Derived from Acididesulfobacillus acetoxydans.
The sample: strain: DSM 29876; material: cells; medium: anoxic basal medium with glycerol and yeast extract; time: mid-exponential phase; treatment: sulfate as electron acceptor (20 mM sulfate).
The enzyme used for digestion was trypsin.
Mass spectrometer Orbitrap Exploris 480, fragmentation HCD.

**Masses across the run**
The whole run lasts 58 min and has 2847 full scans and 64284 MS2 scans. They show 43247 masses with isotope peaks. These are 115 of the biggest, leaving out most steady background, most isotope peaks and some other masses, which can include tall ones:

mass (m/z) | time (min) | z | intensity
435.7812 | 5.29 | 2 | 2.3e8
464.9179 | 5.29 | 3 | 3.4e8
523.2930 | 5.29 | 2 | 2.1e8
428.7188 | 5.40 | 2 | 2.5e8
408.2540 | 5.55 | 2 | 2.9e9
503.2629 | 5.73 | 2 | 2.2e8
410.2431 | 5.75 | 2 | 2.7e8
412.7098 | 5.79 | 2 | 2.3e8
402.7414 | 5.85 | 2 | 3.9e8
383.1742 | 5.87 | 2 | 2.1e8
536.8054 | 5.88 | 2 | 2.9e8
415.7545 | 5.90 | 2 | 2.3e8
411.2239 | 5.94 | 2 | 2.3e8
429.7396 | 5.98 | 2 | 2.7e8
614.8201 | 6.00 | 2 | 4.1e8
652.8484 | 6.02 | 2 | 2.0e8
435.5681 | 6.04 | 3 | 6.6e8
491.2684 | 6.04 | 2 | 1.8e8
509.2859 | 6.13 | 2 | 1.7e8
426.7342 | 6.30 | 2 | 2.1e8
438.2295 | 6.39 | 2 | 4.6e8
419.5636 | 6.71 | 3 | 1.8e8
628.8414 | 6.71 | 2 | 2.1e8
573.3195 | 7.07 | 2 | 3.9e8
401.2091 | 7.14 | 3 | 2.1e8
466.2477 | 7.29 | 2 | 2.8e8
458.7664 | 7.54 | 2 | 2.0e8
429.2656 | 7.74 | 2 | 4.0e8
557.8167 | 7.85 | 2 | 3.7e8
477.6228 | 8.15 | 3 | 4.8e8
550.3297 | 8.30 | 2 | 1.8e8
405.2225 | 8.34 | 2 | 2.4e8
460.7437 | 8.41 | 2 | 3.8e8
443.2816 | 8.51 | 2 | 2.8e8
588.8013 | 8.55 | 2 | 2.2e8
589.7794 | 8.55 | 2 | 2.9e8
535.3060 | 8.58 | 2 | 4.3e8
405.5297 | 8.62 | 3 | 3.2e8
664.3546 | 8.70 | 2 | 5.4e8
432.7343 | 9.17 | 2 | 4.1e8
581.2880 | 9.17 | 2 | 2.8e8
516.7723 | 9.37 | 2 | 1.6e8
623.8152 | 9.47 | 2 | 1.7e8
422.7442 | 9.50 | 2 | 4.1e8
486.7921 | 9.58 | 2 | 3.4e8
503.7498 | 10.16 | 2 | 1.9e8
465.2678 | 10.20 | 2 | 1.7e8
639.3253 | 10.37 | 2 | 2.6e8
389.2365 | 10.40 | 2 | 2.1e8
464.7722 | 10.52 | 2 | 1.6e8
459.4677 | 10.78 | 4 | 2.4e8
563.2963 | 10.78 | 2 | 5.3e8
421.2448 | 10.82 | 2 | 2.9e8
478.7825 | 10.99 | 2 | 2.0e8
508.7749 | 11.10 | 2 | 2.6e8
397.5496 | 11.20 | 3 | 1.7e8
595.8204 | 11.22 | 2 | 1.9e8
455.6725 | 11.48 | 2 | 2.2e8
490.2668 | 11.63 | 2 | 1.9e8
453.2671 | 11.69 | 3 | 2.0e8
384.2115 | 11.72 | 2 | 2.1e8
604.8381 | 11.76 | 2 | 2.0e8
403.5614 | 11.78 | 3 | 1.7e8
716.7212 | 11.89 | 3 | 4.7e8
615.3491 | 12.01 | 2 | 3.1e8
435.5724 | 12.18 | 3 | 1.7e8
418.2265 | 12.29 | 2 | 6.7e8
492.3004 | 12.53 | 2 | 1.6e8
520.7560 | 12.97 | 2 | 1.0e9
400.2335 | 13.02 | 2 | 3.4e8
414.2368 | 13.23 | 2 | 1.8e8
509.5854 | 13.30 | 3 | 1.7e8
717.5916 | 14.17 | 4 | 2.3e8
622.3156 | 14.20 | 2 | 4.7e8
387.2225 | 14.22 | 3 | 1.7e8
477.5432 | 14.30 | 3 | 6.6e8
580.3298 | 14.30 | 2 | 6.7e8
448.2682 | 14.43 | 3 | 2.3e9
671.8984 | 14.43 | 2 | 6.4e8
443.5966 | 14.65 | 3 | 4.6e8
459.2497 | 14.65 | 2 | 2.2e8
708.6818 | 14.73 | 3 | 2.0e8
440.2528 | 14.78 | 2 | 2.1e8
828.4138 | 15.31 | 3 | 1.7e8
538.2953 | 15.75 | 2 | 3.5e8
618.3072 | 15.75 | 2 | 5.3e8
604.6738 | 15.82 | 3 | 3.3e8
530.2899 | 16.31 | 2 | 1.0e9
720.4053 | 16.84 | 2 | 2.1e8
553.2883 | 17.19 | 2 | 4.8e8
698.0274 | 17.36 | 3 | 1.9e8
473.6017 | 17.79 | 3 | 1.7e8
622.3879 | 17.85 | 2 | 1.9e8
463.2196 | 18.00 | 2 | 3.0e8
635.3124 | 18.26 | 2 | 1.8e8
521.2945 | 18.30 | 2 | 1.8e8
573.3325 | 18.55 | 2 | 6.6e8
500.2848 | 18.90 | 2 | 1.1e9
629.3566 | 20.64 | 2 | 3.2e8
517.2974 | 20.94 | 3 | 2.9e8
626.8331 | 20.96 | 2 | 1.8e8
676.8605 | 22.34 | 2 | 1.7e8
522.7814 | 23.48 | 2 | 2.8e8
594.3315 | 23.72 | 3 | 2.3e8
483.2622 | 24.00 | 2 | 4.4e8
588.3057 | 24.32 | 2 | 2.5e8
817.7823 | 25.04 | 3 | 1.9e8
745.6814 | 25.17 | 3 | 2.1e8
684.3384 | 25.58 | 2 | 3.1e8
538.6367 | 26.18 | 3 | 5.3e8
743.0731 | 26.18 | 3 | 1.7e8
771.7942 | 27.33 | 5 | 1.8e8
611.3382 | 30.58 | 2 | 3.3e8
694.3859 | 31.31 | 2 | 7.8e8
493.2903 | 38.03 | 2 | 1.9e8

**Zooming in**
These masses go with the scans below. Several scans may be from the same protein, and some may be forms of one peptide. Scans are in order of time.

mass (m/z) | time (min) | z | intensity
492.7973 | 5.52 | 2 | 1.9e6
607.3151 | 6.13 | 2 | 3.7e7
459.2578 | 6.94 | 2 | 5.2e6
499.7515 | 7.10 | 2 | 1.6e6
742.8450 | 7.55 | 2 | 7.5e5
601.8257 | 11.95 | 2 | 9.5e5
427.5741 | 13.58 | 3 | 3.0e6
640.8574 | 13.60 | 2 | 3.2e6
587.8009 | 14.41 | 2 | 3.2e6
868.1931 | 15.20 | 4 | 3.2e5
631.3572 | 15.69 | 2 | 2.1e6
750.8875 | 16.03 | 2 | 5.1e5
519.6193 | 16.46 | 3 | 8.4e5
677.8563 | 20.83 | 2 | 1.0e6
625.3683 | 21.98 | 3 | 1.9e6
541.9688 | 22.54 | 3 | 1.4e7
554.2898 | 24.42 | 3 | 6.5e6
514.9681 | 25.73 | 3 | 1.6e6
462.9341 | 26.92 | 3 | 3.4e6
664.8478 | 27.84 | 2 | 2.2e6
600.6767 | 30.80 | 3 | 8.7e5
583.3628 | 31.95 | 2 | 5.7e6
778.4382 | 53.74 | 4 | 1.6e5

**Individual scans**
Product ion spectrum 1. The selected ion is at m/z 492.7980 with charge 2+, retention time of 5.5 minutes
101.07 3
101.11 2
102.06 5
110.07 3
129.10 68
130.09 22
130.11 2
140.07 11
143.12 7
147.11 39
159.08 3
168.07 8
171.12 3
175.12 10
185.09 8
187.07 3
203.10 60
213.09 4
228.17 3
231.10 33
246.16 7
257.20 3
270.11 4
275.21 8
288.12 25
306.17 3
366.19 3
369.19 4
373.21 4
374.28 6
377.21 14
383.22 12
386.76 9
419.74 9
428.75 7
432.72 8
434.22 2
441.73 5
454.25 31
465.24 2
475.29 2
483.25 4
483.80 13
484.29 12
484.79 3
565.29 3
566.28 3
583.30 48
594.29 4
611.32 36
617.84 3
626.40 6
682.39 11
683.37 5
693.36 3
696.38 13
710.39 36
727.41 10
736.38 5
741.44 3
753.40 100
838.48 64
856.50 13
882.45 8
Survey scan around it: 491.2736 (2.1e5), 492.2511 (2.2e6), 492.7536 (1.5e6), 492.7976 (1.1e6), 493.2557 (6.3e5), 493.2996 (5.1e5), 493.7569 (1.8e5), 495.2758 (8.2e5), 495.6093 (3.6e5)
Suggested sequence: no confident match
A peptide near this m/z would explain some peaks: TEGLEAHAR (2+, m/z 492.25): 175.12: y1, 231.10: b2, 246.16: y2, 288.12: b3, 383.22: y3, 454.25: y4, 583.30: y5, 696.38: y6, 753.40: y7, 882.45: y8

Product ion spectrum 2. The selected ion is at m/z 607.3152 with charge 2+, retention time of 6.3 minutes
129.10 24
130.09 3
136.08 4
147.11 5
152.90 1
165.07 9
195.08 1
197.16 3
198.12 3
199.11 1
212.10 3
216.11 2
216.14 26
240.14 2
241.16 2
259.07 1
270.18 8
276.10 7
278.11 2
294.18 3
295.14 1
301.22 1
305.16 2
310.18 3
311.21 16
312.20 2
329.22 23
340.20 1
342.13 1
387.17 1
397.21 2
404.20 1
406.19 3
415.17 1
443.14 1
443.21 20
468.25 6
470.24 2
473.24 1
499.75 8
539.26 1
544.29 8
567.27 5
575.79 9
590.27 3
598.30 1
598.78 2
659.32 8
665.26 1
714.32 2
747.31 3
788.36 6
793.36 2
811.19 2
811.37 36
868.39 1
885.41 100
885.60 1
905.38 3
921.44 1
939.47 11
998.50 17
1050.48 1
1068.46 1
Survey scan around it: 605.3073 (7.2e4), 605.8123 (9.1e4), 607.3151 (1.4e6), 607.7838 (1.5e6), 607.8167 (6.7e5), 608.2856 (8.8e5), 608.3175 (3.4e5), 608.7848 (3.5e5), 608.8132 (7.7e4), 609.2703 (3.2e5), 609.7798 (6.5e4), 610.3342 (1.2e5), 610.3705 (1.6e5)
Suggested sequence: SKLPEDASNPR [high, 99%]
Source protein: Glutamate decarboxylase (DEACI_2571, A0A8S0X5T0)
Ion assignments: 885.41: y8, 216.14: b2, 329.22: b3, 443.21: y8++, 998.50: y9, 311.21: b3-H2O, 499.75: y9++, 544.29: y5, 659.32: y6, 788.36: y7, 198.12: b2-H2O, 212.10: internal NP, 473.24: y4, 342.13: internal PED, 199.11: b2-NH3, 868.39: y8-NH3, 301.22: a3
Looks chimeric with: M(ox)QKPMDASYK (2+, m/z 607.79): 147.11: y1, 276.10: b2, 310.18: y2, 397.21: y3, 404.20: b3, 468.25: y4, 714.32: y6, 811.37: y7, 939.47: y8, 1068.46: b9

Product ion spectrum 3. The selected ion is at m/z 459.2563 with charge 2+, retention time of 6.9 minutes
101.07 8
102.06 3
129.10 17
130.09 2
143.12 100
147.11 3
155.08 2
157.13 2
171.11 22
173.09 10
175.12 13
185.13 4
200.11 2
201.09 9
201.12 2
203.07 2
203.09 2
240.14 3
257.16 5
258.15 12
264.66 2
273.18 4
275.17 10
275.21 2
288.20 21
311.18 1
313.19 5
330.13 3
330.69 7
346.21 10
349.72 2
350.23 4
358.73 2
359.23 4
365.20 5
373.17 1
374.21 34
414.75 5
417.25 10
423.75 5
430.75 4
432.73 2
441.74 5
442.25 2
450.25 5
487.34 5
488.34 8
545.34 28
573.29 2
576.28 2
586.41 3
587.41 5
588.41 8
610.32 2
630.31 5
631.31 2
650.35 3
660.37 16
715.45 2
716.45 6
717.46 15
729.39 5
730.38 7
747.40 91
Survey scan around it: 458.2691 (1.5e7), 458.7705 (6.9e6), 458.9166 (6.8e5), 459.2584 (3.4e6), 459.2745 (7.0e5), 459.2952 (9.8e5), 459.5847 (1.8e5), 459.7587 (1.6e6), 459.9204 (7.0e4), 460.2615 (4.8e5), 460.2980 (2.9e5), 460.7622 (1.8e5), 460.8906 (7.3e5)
Suggested sequence: GISDKEIR [high, 99%]
Source protein: Hexuronate transporter (DEACI_1743, A0A8S0WHB7)
Ion assignments: 143.12: a2, 747.40: y6, 374.21: y6++, 545.34: y4, 171.11: b2, 288.20: y2, 660.37: y5, 175.12: y1, 258.15: b3, 417.25: y3, 730.38: y6-NH3, 330.69: y5++, 450.25: precursor-H2O++, 729.39: y6-H2O, 365.20: y6-H2O++, 630.31: b6, 430.75: y7++, 273.18: y4++, 240.14: b3-H2O, 102.06: imm. E, 264.66: y4-NH3++, 201.12: internal IS, 203.07: internal SD, 373.17: b4
Looks chimeric with: AEEVAKLR (2+, m/z 458.27): 201.09: b2, 330.13: b3, 487.34: y4, 586.41: y5, 715.45: y6

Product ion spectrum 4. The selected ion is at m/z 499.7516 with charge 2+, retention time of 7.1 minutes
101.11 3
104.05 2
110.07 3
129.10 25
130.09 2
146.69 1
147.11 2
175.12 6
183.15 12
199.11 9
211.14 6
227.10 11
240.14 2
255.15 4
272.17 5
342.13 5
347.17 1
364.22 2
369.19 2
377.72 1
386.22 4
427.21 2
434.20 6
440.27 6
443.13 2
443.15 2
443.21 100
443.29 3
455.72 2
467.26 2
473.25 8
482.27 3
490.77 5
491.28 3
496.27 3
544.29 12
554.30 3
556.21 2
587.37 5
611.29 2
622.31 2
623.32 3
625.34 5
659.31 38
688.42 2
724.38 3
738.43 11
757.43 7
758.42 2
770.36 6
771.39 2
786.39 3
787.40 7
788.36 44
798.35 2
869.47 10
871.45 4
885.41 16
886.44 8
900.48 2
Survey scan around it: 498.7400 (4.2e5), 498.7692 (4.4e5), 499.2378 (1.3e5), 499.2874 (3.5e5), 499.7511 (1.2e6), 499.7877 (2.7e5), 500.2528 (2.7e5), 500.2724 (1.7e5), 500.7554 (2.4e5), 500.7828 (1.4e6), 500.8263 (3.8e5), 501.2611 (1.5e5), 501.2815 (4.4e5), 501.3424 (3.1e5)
Against scan 2, the neutral mass is about 215.13 Da lighter. Recurring here: that scan's y4, y5, y6, y7, y8 and y8++.
Suggested sequence: LPEDASNPR [high, 99%]
Source protein: Glutamate decarboxylase (DEACI_2571, A0A8S0X5T0)
Ion assignments: 443.21: y8++, 788.36: y7, 659.31: y6, 885.41: y8, 544.29: y5, 183.15: a2, 227.10: internal PE, 199.11: internal PE-CO, 473.25: y4, 175.12: y1, 434.20: y8-H2O++, 211.14: b2, 342.13: internal PED, 272.17: y2, 255.15: y2-NH3, 386.22: y3, 369.19: y3-NH3
Looks chimeric with: KFLDHPSR (2+, m/z 500.27): 496.27: y4, 611.29: y5, 724.38: y6, 871.45: y7

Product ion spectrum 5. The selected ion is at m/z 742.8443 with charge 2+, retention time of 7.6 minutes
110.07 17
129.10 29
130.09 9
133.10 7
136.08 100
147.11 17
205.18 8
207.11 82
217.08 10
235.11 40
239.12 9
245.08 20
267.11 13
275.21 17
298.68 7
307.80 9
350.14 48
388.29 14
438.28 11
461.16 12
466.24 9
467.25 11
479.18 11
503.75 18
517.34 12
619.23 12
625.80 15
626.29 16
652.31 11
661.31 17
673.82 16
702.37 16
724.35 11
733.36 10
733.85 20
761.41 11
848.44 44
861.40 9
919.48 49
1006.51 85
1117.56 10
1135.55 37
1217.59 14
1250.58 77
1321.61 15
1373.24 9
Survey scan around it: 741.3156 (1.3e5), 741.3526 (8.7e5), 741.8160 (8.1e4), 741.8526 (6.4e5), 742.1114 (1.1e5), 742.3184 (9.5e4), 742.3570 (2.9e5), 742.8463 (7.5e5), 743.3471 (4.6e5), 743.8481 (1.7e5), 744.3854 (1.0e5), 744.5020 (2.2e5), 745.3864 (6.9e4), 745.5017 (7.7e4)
Suggested sequence: YADESASDEEIKK [high, 99%]
Source protein: ABC transporter (DEACI_0863, A0A8S0WWD9)
Ion assignments: 136.08: imm. Y, 1006.51: y9, 207.11: a2, 1250.58: y11, 919.48: y8, 350.14: b3, 848.44: y7, 235.11: b2, 1135.55: y10, 129.10: y1-H2O, 733.85: precursor-H2O++, 245.08: internal DE, 503.75: y9++, 661.31: y12++, 147.11: y1, 275.21: y2, 1321.61: y12, 625.80: y11++, 388.29: y3, 517.34: y4, 461.16: b4-H2O, 619.23: b6-H2O, 761.41: y6, 652.31: y12-H2O++, 479.18: b4, 1117.56: y10-H2O, 217.08: internal ES, 130.09: y1-NH3

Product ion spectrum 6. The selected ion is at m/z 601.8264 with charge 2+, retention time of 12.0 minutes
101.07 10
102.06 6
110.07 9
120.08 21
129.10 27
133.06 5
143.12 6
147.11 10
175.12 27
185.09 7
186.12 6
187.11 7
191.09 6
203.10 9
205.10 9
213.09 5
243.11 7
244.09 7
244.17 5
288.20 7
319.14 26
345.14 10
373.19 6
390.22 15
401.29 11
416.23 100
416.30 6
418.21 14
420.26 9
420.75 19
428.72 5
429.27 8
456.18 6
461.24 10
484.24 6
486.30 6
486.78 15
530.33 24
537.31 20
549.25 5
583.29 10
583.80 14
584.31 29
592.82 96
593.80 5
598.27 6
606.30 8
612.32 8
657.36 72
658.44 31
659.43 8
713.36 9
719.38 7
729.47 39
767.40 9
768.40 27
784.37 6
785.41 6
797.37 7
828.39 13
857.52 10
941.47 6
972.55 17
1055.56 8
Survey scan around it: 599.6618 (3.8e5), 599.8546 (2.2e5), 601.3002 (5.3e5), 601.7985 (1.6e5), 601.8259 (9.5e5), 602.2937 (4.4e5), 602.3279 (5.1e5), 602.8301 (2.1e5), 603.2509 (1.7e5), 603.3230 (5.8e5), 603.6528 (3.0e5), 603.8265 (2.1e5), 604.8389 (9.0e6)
Suggested sequence: ETDQAKELLR [high, 99%]
Source protein: Endonuclease MutS2 (mutS2, A0A8S0XAJ9)
Ion assignments: 592.82: precursor-H2O++, 729.47: y6, 175.12: y1, 530.33: y4, 537.31: y9++, 420.75: y7-NH3++, 972.55: y8, 486.78: y8++, 401.29: y3, 857.52: y7, 101.07: imm. Q, 345.14: internal TDQ, 203.10: a2, 420.26: y7-H2O++, 429.27: y7++, 288.20: y2, 102.06: a1, 456.18: b4-H2O, 213.09: b2-H2O

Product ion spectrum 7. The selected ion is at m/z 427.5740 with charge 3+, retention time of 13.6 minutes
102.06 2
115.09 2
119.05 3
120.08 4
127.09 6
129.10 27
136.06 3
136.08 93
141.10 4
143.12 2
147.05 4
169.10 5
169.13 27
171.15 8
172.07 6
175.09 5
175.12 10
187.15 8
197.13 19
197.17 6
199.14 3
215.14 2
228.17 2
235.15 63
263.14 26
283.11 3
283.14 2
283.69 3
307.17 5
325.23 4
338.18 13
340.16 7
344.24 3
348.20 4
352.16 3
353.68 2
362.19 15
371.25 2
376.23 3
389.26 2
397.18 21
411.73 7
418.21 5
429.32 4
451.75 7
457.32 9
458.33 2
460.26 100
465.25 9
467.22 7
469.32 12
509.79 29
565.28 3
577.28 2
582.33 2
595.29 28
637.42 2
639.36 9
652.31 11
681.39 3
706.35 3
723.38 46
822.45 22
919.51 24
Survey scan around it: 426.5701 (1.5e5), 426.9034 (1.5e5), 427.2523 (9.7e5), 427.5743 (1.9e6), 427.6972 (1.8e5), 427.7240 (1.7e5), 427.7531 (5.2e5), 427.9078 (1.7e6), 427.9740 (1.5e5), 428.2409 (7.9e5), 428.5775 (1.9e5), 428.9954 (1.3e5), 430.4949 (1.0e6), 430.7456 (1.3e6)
Suggested sequence: YVVPVKQEYR [high, 99%]
Source protein: Endonuclease MutS2 (mutS2, A0A8S0XAJ9)
Ion assignments: 460.26: y7++, 136.08: imm. Y, 235.15: a2, 723.38: y5, 509.79: y8++, 595.29: y4, 169.13: internal VP-CO, 263.14: b2, 919.51: y7, 822.45: y6, 197.13: internal VP, 362.19: y5++, 338.18: y2, 175.12: y1, 171.15: internal VV-CO, 467.22: y3, 451.75: y7-NH3++, 411.73: y6++, 307.17: y7+++, 325.23: internal PVK, 199.14: internal VV, 706.35: y5-NH3, 228.17: internal VK, 582.33: internal PVKQE, 353.68: y5-NH3++, 577.28: y4-H2O, 102.06: imm. E

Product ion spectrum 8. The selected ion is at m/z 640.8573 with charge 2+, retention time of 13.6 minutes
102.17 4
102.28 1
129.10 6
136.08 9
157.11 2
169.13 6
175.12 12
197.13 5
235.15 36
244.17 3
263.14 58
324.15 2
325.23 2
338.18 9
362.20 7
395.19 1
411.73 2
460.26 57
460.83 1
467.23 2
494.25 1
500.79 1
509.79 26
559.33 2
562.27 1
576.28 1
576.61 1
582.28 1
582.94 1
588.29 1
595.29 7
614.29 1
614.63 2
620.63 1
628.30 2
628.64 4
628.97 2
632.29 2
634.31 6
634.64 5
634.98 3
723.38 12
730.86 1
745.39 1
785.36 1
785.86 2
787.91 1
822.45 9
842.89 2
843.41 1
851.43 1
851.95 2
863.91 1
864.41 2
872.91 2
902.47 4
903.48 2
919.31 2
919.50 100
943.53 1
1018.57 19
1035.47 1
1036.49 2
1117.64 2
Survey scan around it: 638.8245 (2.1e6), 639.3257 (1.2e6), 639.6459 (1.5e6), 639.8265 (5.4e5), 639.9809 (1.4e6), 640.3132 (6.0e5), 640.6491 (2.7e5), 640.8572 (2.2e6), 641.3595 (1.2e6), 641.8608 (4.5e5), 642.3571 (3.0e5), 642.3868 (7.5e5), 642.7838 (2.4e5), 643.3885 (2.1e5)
The same neutral mass as scan 7, at another charge and at about the same time. Shared peaks include that scan's y3, y4, y5, y6, y6++, y7, y7++ and y8++.
Suggested sequence: YVVPVKQEYR [high, 99%]
Source protein: Endonuclease MutS2 (mutS2, A0A8S0XAJ9)
Ion assignments: 919.50: y7, 263.14: b2, 460.26: y7++, 235.15: a2, 509.79: y8++, 1018.57: y8, 175.12: y1, 723.38: y5, 136.08: imm. Y, 338.18: y2, 822.45: y6, 595.29: y4, 169.13: internal VP-CO, 197.13: internal VP, 467.23: y3, 157.11: y1-H2O, 325.23: internal PVK, 559.33: y9++, 1117.64: y9, 411.73: y6++, 943.53: b8, 745.39: internal PVKQEY, 500.79: y8-H2O++

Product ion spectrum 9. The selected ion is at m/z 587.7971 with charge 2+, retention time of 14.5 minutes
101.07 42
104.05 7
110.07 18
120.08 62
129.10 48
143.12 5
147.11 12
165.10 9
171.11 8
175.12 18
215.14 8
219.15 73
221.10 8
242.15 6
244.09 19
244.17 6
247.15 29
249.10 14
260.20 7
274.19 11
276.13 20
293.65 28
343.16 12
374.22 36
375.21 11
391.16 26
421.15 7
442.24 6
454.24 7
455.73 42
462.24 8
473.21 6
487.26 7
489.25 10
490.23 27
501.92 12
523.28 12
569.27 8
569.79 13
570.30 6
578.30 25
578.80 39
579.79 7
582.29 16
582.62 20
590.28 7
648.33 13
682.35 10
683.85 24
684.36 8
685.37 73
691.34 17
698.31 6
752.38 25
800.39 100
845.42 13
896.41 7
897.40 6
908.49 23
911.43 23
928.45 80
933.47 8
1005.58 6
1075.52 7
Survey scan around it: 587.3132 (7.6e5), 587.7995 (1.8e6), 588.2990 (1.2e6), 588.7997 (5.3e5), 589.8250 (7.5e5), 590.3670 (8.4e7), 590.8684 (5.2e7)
Suggested sequence: VFQDVPDQAR [high, 99%]
Source protein: DUF6385 domain-containing protein (DEACI_0546, A0A8S0WM21)
Ion assignments: 800.39: y7, 928.45: y8, 219.15: a2, 685.37: y6, 120.08: imm. F, 455.73: y8-H2O++, 101.07: imm. Q, 374.22: y3, 247.15: b2, 293.65: y5++, 490.23: b4, 391.16: internal FQD, 911.43: b8-H2O, 276.13: internal FQ, 244.09: internal QD, 175.12: y1, 343.16: internal QDV, 375.21: b3, 489.25: y4, 569.27: y5-NH3, 462.24: a4, 1075.52: y9, 473.21: b4-NH3

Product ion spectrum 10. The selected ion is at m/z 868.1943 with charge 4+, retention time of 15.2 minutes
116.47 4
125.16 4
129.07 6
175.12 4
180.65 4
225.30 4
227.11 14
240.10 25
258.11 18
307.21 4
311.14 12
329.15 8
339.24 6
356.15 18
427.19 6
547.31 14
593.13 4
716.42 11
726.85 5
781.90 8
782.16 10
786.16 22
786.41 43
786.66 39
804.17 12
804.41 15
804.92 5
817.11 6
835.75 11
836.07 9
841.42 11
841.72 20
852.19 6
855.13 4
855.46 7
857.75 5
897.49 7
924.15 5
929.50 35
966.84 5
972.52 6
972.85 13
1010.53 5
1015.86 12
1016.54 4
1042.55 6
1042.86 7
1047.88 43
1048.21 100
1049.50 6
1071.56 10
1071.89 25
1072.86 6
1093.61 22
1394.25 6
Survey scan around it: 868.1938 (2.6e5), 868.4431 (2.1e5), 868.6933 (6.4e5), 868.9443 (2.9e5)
Suggested sequence: EQAPEEPQNLSTNRDEAEPLKPVHTGEKIGR [fairly high, 90%]
Source protein: Protein translocase subunit SecA (secA, A0ABM9R9V2)
Ion assignments: 1048.21: y28+++ M+1, 1047.88: y28+++, 929.50: y25+++, 240.10: b2-H2O, 1093.61: y10, 258.11: b2, 356.15: internal PEE, 547.31: y10++, 311.14: b3-H2O, 716.42: y13++, 1071.56: y29+++, 329.15: b3, 897.49: y8, 427.19: internal APEE, 1016.54: y18++, 175.12: y1

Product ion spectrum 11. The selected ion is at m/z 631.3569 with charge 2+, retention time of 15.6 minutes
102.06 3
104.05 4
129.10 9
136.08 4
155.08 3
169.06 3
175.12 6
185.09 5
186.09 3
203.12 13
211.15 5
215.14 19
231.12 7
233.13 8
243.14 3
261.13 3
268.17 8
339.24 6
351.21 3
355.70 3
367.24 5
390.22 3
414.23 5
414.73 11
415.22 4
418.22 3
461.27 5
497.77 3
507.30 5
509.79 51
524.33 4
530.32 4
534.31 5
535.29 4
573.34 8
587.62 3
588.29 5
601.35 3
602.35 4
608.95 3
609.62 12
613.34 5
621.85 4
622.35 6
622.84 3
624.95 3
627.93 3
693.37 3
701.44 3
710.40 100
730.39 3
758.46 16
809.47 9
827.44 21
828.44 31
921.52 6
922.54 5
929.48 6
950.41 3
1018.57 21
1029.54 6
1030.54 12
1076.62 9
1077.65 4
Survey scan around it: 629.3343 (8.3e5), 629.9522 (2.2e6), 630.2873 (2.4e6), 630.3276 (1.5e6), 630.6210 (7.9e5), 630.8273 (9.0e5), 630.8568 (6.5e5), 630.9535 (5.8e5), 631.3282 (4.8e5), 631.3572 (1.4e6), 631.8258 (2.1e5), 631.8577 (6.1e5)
Suggested sequence: GQGPLVPGQGPVR [high, 99%]
Source protein: Glutamate N-acetyltransferase (DEACI_0352, A0A8S0XZF8)
Ion assignments: 710.40: y7, 1076.62: y11, 809.47: y8, 268.17: internal GPL, 175.12: y1, 622.35: precursor-H2O++, 922.54: y9, 534.31: b6-H2O, 613.34: y6, 535.29: b6-NH3, 693.37: y7-NH3, 186.09: b2, 169.06: b2-NH3, 355.70: y7++, 622.84: precursor-NH3++
Looks chimeric with: MVTTPEAAAAAAR (2+, m/z 630.33): 231.12: b2, 601.35: y7, 730.39: y8, 827.44: y9, 1029.54: y11

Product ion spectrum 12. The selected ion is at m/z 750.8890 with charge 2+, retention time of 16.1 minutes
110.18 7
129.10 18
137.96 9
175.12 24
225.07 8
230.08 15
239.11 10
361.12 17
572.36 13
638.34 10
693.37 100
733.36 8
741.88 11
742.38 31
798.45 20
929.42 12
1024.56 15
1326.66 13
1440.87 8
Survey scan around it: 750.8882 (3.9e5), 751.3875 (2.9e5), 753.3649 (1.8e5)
Suggested sequence: DNMVSRPEGLVQR [high, 99%]
Source protein: Protein translocase subunit SecA (secA, A0ABM9R9V2)
Ion assignments: 693.37: y12++, 742.38: precursor-NH3++, 175.12: y1, 798.45: y7, 361.12: b3, 230.08: b2, 1024.56: y9-NH3, 572.36: y5, 1326.66: b12, 929.42: b8, 741.88: precursor-H2O++

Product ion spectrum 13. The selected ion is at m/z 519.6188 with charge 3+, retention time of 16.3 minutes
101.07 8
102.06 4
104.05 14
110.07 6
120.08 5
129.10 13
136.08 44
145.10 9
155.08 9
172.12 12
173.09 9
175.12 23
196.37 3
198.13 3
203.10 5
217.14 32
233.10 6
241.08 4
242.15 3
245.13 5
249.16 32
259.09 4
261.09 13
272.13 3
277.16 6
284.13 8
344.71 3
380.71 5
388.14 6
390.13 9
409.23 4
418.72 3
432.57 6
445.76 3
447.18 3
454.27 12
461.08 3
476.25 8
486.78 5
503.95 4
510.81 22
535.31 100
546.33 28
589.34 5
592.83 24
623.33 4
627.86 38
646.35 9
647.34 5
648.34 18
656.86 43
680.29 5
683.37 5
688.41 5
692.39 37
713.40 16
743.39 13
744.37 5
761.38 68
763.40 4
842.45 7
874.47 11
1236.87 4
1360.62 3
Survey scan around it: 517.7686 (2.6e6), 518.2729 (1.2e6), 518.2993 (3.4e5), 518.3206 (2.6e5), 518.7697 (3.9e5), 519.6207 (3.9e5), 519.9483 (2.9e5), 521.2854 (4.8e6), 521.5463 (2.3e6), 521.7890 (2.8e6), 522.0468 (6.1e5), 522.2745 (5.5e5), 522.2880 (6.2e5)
Suggested sequence: MLQDPIVTQRAER [fairly high, 90%]
Source protein: Endonuclease MutS2 (mutS2, A0A8S0XAJ9)
Ion assignments: 535.31: y9++, 656.86: y11++, 217.14: a2, 592.83: y10++, 175.12: y1, 648.34: y11-NH3++, 713.40: y12++, 104.05: imm. M, 743.39: y6-NH3, 101.07: imm. Q, 842.45: y7-NH3, 380.71: y6++, 486.78: y8++, 245.13: b2, 102.06: imm. E

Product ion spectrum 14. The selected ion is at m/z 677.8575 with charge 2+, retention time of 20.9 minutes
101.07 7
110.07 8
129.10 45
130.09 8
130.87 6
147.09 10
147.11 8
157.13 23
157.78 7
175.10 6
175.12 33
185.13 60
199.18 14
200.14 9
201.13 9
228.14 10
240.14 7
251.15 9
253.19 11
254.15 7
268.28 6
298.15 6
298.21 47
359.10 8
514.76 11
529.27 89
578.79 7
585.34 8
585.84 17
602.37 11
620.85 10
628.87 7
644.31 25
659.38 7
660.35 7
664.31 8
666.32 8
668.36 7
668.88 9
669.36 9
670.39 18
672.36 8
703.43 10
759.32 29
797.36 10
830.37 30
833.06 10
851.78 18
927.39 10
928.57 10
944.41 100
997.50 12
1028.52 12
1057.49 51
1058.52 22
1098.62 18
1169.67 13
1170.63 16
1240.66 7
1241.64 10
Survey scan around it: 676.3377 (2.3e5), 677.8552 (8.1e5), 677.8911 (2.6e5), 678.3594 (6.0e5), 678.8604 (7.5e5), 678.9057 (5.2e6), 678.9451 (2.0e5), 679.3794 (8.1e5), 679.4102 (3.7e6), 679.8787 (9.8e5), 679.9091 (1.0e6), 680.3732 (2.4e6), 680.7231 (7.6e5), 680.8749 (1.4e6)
Suggested sequence: IAIINADDPAADR [high, 99%]
Source protein: UDP-N-acetylmuramoyl-L-alanyl-D-glutamate--2,6-diaminopimelate ligase (murE, A0A8S0VYC2)
Ion assignments: 944.41: y9, 529.27: y5, 185.13: b2, 1057.49: y10, 298.21: b3, 175.12: y1, 830.37: y8, 759.32: y7, 644.31: y6, 157.13: a2, 228.14: internal IN, 200.14: internal IN-CO, 240.14: internal PAA

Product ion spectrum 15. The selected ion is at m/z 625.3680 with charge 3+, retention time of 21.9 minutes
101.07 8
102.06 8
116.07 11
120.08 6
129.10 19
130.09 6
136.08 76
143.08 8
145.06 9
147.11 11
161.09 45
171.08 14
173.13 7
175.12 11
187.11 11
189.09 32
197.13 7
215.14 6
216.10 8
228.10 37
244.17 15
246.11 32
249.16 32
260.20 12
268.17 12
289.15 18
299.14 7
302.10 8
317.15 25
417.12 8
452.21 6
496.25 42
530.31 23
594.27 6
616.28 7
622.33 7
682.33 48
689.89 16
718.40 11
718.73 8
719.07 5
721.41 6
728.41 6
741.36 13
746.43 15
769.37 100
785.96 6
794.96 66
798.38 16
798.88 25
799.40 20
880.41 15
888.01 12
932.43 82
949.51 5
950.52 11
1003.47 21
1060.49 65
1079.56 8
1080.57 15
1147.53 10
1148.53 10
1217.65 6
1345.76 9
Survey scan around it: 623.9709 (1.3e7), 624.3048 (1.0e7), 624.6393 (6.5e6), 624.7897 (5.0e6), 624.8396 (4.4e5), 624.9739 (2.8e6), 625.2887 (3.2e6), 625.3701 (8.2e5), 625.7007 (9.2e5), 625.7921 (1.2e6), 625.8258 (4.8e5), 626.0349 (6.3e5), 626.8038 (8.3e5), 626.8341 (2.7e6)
Suggested sequence: VSVPLAELRPVPEDKPK [fairly high, 90%]
Source protein: Endonuclease MutS2 (mutS2, A0A8S0XAJ9)
Ion assignments: 794.96: y14++, 530.31: y14+++, 129.10: y1-H2O, 689.89: y12++, 244.17: y2, 746.43: y13++, 888.01: y16++, 268.17: b3-H2O, 147.11: y1, 187.11: b2, 102.06: imm. E, 130.09: y1-NH3, 785.96: y14-H2O++
Looks chimeric with: TSGAYSWGTYR (2+, m/z 624.79): 175.12: y1, 189.09: b2, 246.11: b3, 317.15: b4, 496.25: y4, 682.33: y5, 769.37: y6, 932.43: y7, 1003.47: y8, 1060.49: y9, 1147.53: y10

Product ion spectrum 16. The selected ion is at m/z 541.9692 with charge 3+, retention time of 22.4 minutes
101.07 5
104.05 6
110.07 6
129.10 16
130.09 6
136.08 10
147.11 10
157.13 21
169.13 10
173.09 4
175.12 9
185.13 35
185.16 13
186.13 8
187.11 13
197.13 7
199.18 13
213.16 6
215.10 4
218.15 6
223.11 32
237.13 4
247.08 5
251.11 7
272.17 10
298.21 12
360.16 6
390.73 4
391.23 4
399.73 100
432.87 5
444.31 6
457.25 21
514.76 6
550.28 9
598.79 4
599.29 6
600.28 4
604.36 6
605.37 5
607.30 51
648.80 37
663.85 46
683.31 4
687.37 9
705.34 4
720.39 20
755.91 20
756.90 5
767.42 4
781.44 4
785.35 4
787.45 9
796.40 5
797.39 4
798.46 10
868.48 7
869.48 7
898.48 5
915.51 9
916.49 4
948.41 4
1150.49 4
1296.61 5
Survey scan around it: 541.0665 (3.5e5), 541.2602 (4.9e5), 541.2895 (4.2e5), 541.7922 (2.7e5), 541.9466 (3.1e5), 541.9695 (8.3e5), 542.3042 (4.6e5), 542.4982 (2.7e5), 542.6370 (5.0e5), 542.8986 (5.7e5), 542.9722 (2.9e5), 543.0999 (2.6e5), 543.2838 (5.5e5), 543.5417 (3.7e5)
Against scan 14, this peptide measures about 269.19 Da heavier. The peaks in common include that scan's b2, b3 and y1. Moved by the same mass: scan 14's y5 to 798.46 (y7 here).
Suggested sequence: IAIINADDPAADRLR [high, 99%]
Source protein: UDP-N-acetylmuramoyl-L-alanyl-D-glutamate--2,6-diaminopimelate ligase (murE, A0A8S0VYC2)
Ion assignments: 399.73: y7++, 607.30: y11++, 663.85: y12++, 185.13: b2, 157.13: a2, 457.25: y8++, 720.39: y13++, 755.91: y14++, 298.21: b3, 798.46: y7, 550.28: y10++, 175.12: y1, 444.31: y3, 599.29: y11-NH3++ M+1, 514.76: y9++, 598.79: y11-NH3++, 390.73: y7-H2O++, 391.23: y7-NH3++, 781.44: y7-NH3

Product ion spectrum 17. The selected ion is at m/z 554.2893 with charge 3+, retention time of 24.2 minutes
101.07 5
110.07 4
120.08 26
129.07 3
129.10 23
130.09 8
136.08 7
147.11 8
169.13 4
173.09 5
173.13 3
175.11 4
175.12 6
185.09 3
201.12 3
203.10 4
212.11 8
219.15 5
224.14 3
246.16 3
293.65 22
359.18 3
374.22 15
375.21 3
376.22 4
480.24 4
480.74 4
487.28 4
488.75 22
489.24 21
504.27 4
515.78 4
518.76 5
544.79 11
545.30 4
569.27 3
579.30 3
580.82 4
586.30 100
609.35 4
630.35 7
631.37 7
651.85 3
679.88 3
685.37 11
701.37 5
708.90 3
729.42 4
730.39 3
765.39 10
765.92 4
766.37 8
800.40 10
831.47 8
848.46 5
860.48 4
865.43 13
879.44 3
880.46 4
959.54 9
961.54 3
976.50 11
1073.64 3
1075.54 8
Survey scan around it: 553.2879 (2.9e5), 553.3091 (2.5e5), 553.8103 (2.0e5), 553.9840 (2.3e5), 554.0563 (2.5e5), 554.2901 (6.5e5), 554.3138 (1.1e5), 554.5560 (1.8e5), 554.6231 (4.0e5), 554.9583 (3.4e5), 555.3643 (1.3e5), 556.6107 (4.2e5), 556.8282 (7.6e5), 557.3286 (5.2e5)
Compared with scan 9, this peptide measures about 486.27 Da heavier. Shared peaks include that scan's y1, y3, y4, y5++, y6, y7 and y9. Shifted by that mass: that scan's b4 to 976.50 (b8 here).
Suggested sequence: PNFKVFQDVPDQAR [high, 99%]
Source protein: DUF6385 domain-containing protein (DEACI_0546, A0A8S0WM21)
Ion assignments: 586.30: y5, 120.08: imm. F, 293.65: y5++, 488.75: b8++, 489.24: y4, 374.22: y3, 976.50: b8, 685.37: y6, 800.40: y7, 212.11: b2, 1075.54: y9, 175.12: y1, 101.07: imm. Q, 480.74: b8-NH3++ M+1, 480.24: b8-NH3++, 569.27: y5-NH3, 579.30: y10-NH3++, 651.85: y11++, 246.16: y2, 359.18: b3

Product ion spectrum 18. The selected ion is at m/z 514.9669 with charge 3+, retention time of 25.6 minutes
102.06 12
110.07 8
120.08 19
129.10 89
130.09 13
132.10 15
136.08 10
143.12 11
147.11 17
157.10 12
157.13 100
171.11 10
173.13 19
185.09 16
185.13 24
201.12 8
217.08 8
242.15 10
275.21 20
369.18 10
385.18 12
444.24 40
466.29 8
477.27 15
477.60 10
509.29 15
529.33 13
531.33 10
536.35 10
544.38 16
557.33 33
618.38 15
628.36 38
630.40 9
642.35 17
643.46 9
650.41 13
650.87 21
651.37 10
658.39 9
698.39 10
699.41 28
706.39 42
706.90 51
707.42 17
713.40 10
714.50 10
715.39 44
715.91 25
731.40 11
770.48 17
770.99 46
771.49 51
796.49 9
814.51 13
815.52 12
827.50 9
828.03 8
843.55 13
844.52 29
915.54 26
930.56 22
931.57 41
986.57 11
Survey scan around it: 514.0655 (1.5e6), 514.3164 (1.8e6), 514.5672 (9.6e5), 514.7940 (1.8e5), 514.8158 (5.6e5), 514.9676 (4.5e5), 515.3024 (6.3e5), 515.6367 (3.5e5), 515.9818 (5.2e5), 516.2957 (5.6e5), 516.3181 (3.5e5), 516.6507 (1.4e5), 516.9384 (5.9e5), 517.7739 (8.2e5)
Suggested sequence: RVGMIAAIERGEKI [high, 99%]
Source protein: Galactose-6-phosphate isomerase/Ribose-5-phosphate isomerase (DEACI_0368, A0A8S0WVN3)
Ion assignments: 706.90: b13++ M+1, 706.39: b13++, 444.24: b4, 628.36: b6, 557.33: b5, 699.41: b7, 915.54: y8, 120.08: b2-NH3++, 642.35: b12++, 132.10: y1, 509.29: precursor-NH3+++, 529.33: a5, 102.06: imm. E, 731.40: y6, 986.57: y9, 713.40: y6-H2O

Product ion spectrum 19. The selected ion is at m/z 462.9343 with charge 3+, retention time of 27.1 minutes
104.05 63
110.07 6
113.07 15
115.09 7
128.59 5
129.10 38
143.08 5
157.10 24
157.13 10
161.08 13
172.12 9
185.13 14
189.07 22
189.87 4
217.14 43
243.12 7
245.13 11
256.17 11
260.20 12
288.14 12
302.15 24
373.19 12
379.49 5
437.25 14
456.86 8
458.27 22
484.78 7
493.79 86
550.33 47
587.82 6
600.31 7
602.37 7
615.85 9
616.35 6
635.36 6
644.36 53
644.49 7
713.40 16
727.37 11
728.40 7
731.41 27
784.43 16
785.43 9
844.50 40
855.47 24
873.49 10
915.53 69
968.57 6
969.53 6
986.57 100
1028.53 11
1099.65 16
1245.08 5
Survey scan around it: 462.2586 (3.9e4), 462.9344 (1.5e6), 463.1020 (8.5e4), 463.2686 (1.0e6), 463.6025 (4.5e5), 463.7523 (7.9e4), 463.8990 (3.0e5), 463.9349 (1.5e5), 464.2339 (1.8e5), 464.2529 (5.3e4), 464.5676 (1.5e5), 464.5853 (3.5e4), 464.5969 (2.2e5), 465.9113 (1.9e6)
Compared with scan 18, the neutral mass is about 156.10 Da lighter. Shared peaks include that scan's y6, y8 and y9. Moved by the same mass: that scan's b4 to 288.14 (b3 here).
Suggested sequence: VGMIAAIERGEKI [high, 99%]
Source protein: Galactose-6-phosphate isomerase/Ribose-5-phosphate isomerase (DEACI_0368, A0A8S0WVN3)
Ion assignments: 986.57: y9, 493.79: y9++, 915.53: y8, 104.05: imm. M, 644.36: y12++, 550.33: y10++, 217.14: internal MI-CO, 844.50: y7, 129.10: a2, 731.41: y6, 157.10: b2, 302.15: internal GMI, 189.07: internal GM, 458.27: y8++, 713.40: y6-H2O, 1099.65: y10, 185.13: internal IA, 161.08: internal GM-CO, 260.20: y2, 288.14: b3, 373.19: internal GMIA, 256.17: internal IAA, 245.13: internal MI, 157.13: internal IA-CO, 615.85: y11++, 785.43: b8, 602.37: y5, 484.78: y9-H2O++, 115.09: internal AA-CO, 969.53: y9-NH3, 635.36: y12-H2O++, 143.08: internal AA

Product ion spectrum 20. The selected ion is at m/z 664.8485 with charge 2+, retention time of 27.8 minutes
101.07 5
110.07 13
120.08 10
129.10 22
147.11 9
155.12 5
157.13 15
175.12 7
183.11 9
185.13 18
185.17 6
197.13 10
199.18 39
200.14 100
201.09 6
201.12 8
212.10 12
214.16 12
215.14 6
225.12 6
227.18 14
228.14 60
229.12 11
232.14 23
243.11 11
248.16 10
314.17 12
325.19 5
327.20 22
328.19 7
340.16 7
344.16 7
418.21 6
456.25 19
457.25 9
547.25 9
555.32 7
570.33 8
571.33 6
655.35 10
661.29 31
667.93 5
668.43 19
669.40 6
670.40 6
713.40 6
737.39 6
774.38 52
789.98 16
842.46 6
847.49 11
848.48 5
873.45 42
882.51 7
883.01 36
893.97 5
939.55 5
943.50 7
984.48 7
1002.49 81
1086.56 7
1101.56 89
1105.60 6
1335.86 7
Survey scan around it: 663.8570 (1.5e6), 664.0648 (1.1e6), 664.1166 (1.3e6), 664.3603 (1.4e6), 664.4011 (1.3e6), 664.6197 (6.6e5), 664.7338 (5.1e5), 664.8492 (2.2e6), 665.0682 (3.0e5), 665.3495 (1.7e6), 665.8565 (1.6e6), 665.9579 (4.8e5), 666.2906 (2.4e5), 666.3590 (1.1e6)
Suggested sequence: NIVEVINEADGR [high, 99%]
Source protein: Endonuclease MutS2 (mutS2, A0A8S0XAJ9)
Ion assignments: 200.14: a2, 1101.56: y10, 1002.49: y9, 228.14: b2, 774.38: y7, 873.45: y8, 661.29: y6, 232.14: y2, 327.20: b3, 456.25: b4, 547.25: y5, 984.48: y9-H2O, 328.19: internal VEV, 555.32: b5, 175.12: y1, 201.09: internal EA, 418.21: y4

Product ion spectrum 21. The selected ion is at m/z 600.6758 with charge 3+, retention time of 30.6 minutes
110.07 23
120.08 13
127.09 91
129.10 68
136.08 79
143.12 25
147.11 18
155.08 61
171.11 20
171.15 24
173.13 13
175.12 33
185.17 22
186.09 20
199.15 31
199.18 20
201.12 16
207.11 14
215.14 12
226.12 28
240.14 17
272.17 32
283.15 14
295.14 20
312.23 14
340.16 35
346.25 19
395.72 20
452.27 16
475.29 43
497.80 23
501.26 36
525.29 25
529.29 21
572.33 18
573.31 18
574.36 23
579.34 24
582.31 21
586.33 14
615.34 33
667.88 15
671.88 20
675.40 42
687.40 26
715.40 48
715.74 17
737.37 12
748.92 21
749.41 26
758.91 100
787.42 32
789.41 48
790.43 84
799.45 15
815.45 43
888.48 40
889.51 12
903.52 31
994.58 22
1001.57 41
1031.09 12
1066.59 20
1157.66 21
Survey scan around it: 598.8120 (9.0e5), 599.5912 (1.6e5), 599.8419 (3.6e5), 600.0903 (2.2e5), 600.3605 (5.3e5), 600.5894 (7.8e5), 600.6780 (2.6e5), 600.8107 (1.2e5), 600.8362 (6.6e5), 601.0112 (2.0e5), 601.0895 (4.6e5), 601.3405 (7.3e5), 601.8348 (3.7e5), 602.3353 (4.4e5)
Suggested sequence: GLLSSLLDDNAREIKR [high, 99%]
Source protein: Protein translocase subunit SecA (secA, A0ABM9R9V2)
Ion assignments: 758.91: y13++, 715.40: y12++, 815.45: y14++, 1001.57: y8, 615.34: y10++, 175.12: y1, 749.41: b14++, 143.12: a2, 171.11: b2, 671.88: y11++, 799.45: b8
Looks chimeric with: GPANPEVKEKVLAYLDTVEKAK (4+, m/z 600.59): 147.11: y1, 155.08: b2, 226.12: b3, 340.16: b4, 346.25: y3, 475.29: y4, 574.36: y5, 903.52: y8, 1066.59: y9

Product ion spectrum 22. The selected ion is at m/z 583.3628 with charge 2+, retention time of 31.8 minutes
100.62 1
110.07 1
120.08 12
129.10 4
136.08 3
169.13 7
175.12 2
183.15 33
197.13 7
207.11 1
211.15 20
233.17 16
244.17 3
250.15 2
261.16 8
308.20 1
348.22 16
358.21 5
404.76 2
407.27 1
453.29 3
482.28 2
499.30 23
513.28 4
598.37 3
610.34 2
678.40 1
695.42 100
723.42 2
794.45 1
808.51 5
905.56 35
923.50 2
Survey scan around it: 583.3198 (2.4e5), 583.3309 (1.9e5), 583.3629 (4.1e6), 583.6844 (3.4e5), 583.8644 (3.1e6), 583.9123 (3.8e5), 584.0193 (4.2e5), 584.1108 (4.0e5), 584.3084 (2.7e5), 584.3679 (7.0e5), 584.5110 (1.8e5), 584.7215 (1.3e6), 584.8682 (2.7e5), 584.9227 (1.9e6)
Suggested sequence: FLPLPVPQVR [high, 99%]
Source protein: UDP-N-acetylmuramoyl-L-alanyl-D-glutamate--2,6-diaminopimelate ligase (murE, A0A8S0VYC2)
Ion assignments: 695.42: y6, 905.56: y8, 183.15: internal LP-CO, 499.30: y4, 211.15: internal LP, 233.17: a2, 348.22: y6++, 120.08: imm. F, 261.16: b2, 197.13: internal PV, 169.13: internal PV-CO, 358.21: b3, 808.51: y7, 453.29: y8++, 598.37: y5, 482.28: y4-NH3, 404.76: y7++, 175.12: y1, 678.40: y6-NH3, 308.20: internal PLP, 407.27: internal PLPV
Looks chimeric with: RLQDPLAELVKIEPK (3+, m/z 583.68): 244.17: y2, 513.28: b4, 610.34: b5, 723.42: b6, 923.50: b8

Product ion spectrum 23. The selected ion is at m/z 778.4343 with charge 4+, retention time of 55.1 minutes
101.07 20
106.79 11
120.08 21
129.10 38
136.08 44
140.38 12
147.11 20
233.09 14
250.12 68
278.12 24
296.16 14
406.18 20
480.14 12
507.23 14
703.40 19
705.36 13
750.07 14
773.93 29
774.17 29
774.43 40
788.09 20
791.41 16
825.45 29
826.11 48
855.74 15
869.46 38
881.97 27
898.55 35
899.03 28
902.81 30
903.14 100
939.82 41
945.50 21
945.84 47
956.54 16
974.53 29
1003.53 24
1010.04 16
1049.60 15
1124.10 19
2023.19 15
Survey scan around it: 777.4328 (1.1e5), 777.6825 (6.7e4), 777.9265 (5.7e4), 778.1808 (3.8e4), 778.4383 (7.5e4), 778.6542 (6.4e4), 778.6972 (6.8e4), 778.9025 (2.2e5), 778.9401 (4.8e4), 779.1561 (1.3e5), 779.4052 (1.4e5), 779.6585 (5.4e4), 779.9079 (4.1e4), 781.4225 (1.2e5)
Suggested sequence: unknown

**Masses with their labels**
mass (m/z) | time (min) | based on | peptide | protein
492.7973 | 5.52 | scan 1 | unassigned | -
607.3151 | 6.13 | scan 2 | SKLPEDASNPR | Glutamate decarboxylase (A0A8S0X5T0)
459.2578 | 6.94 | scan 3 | GISDKEIR | Hexuronate transporter (A0A8S0WHB7)
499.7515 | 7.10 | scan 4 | LPEDASNPR | Glutamate decarboxylase (A0A8S0X5T0)
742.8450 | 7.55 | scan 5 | YADESASDEEIKK | ABC transporter (A0A8S0WWD9)
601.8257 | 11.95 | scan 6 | ETDQAKELLR | mutS2
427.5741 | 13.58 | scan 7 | YVVPVKQEYR | mutS2
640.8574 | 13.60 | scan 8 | YVVPVKQEYR | mutS2
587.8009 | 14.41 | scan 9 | VFQDVPDQAR | DUF6385 domain-containing protein (A0A8S0WM21)
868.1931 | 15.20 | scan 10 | EQAPEEPQNLSTNRDEAEPLKPVHTGEKIGR | secA
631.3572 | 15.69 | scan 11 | GQGPLVPGQGPVR | Glutamate N-acetyltransferase (A0A8S0XZF8)
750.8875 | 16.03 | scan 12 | DNMVSRPEGLVQR | secA
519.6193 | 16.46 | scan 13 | MLQDPIVTQRAER | mutS2
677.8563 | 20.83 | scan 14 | IAIINADDPAADR | murE
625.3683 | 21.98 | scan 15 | VSVPLAELRPVPEDKPK | mutS2
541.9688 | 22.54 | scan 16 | IAIINADDPAADRLR | murE
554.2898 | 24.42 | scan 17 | PNFKVFQDVPDQAR | DUF6385 domain-containing protein (A0A8S0WM21)
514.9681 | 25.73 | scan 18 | RVGMIAAIERGEKI | Galactose-6-phosphate isomerase/Ribose-5-phosphate isomerase (A0A8S0WVN3)
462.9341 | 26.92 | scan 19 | VGMIAAIERGEKI | Galactose-6-phosphate isomerase/Ribose-5-phosphate isomerase (A0A8S0WVN3)
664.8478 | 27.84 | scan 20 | NIVEVINEADGR | mutS2
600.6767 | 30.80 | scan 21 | GLLSSLLDDNAREIKR | secA
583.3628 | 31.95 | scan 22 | FLPLPVPQVR | murE
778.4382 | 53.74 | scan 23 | unassigned | -

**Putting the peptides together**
- Scans 2 and 4: 2 peptides of Glutamate decarboxylase (DEACI_2571, A0A8S0X5T0). These scans cover residues 31-41 of its 461 residues.
- Scans 6, 7, 8, 13, 15 and 20: 5 peptides of Endonuclease MutS2 (mutS2, A0A8S0XAJ9). These scans cover residues 51-60, 183-205, 396-407 and 675-691 of its 789 residues.
- Scans 9 and 17: 2 peptides of DUF6385 domain-containing protein (DEACI_0546, A0A8S0WM21). These scans cover residues 2-15 of its 334 residues.
- Scans 10, 12 and 21: 3 peptides of Protein translocase subunit SecA (secA, A0ABM9R9V2). These scans cover residues 5-20, 189-201 and 786-816 of its 836 residues.
- Scans 14, 16 and 22: 3 peptides of UDP-N-acetylmuramoyl-L-alanyl-D-glutamate--2,6-diaminopimelate ligase (murE, A0A8S0VYC2). These scans cover residues 79-88 and 242-256 of its 502 residues.
- Scans 18 and 19: 2 peptides of Galactose-6-phosphate isomerase/Ribose-5-phosphate isomerase (DEACI_0368, A0A8S0WVN3). These scans cover residues 136-149 of its 149 residues.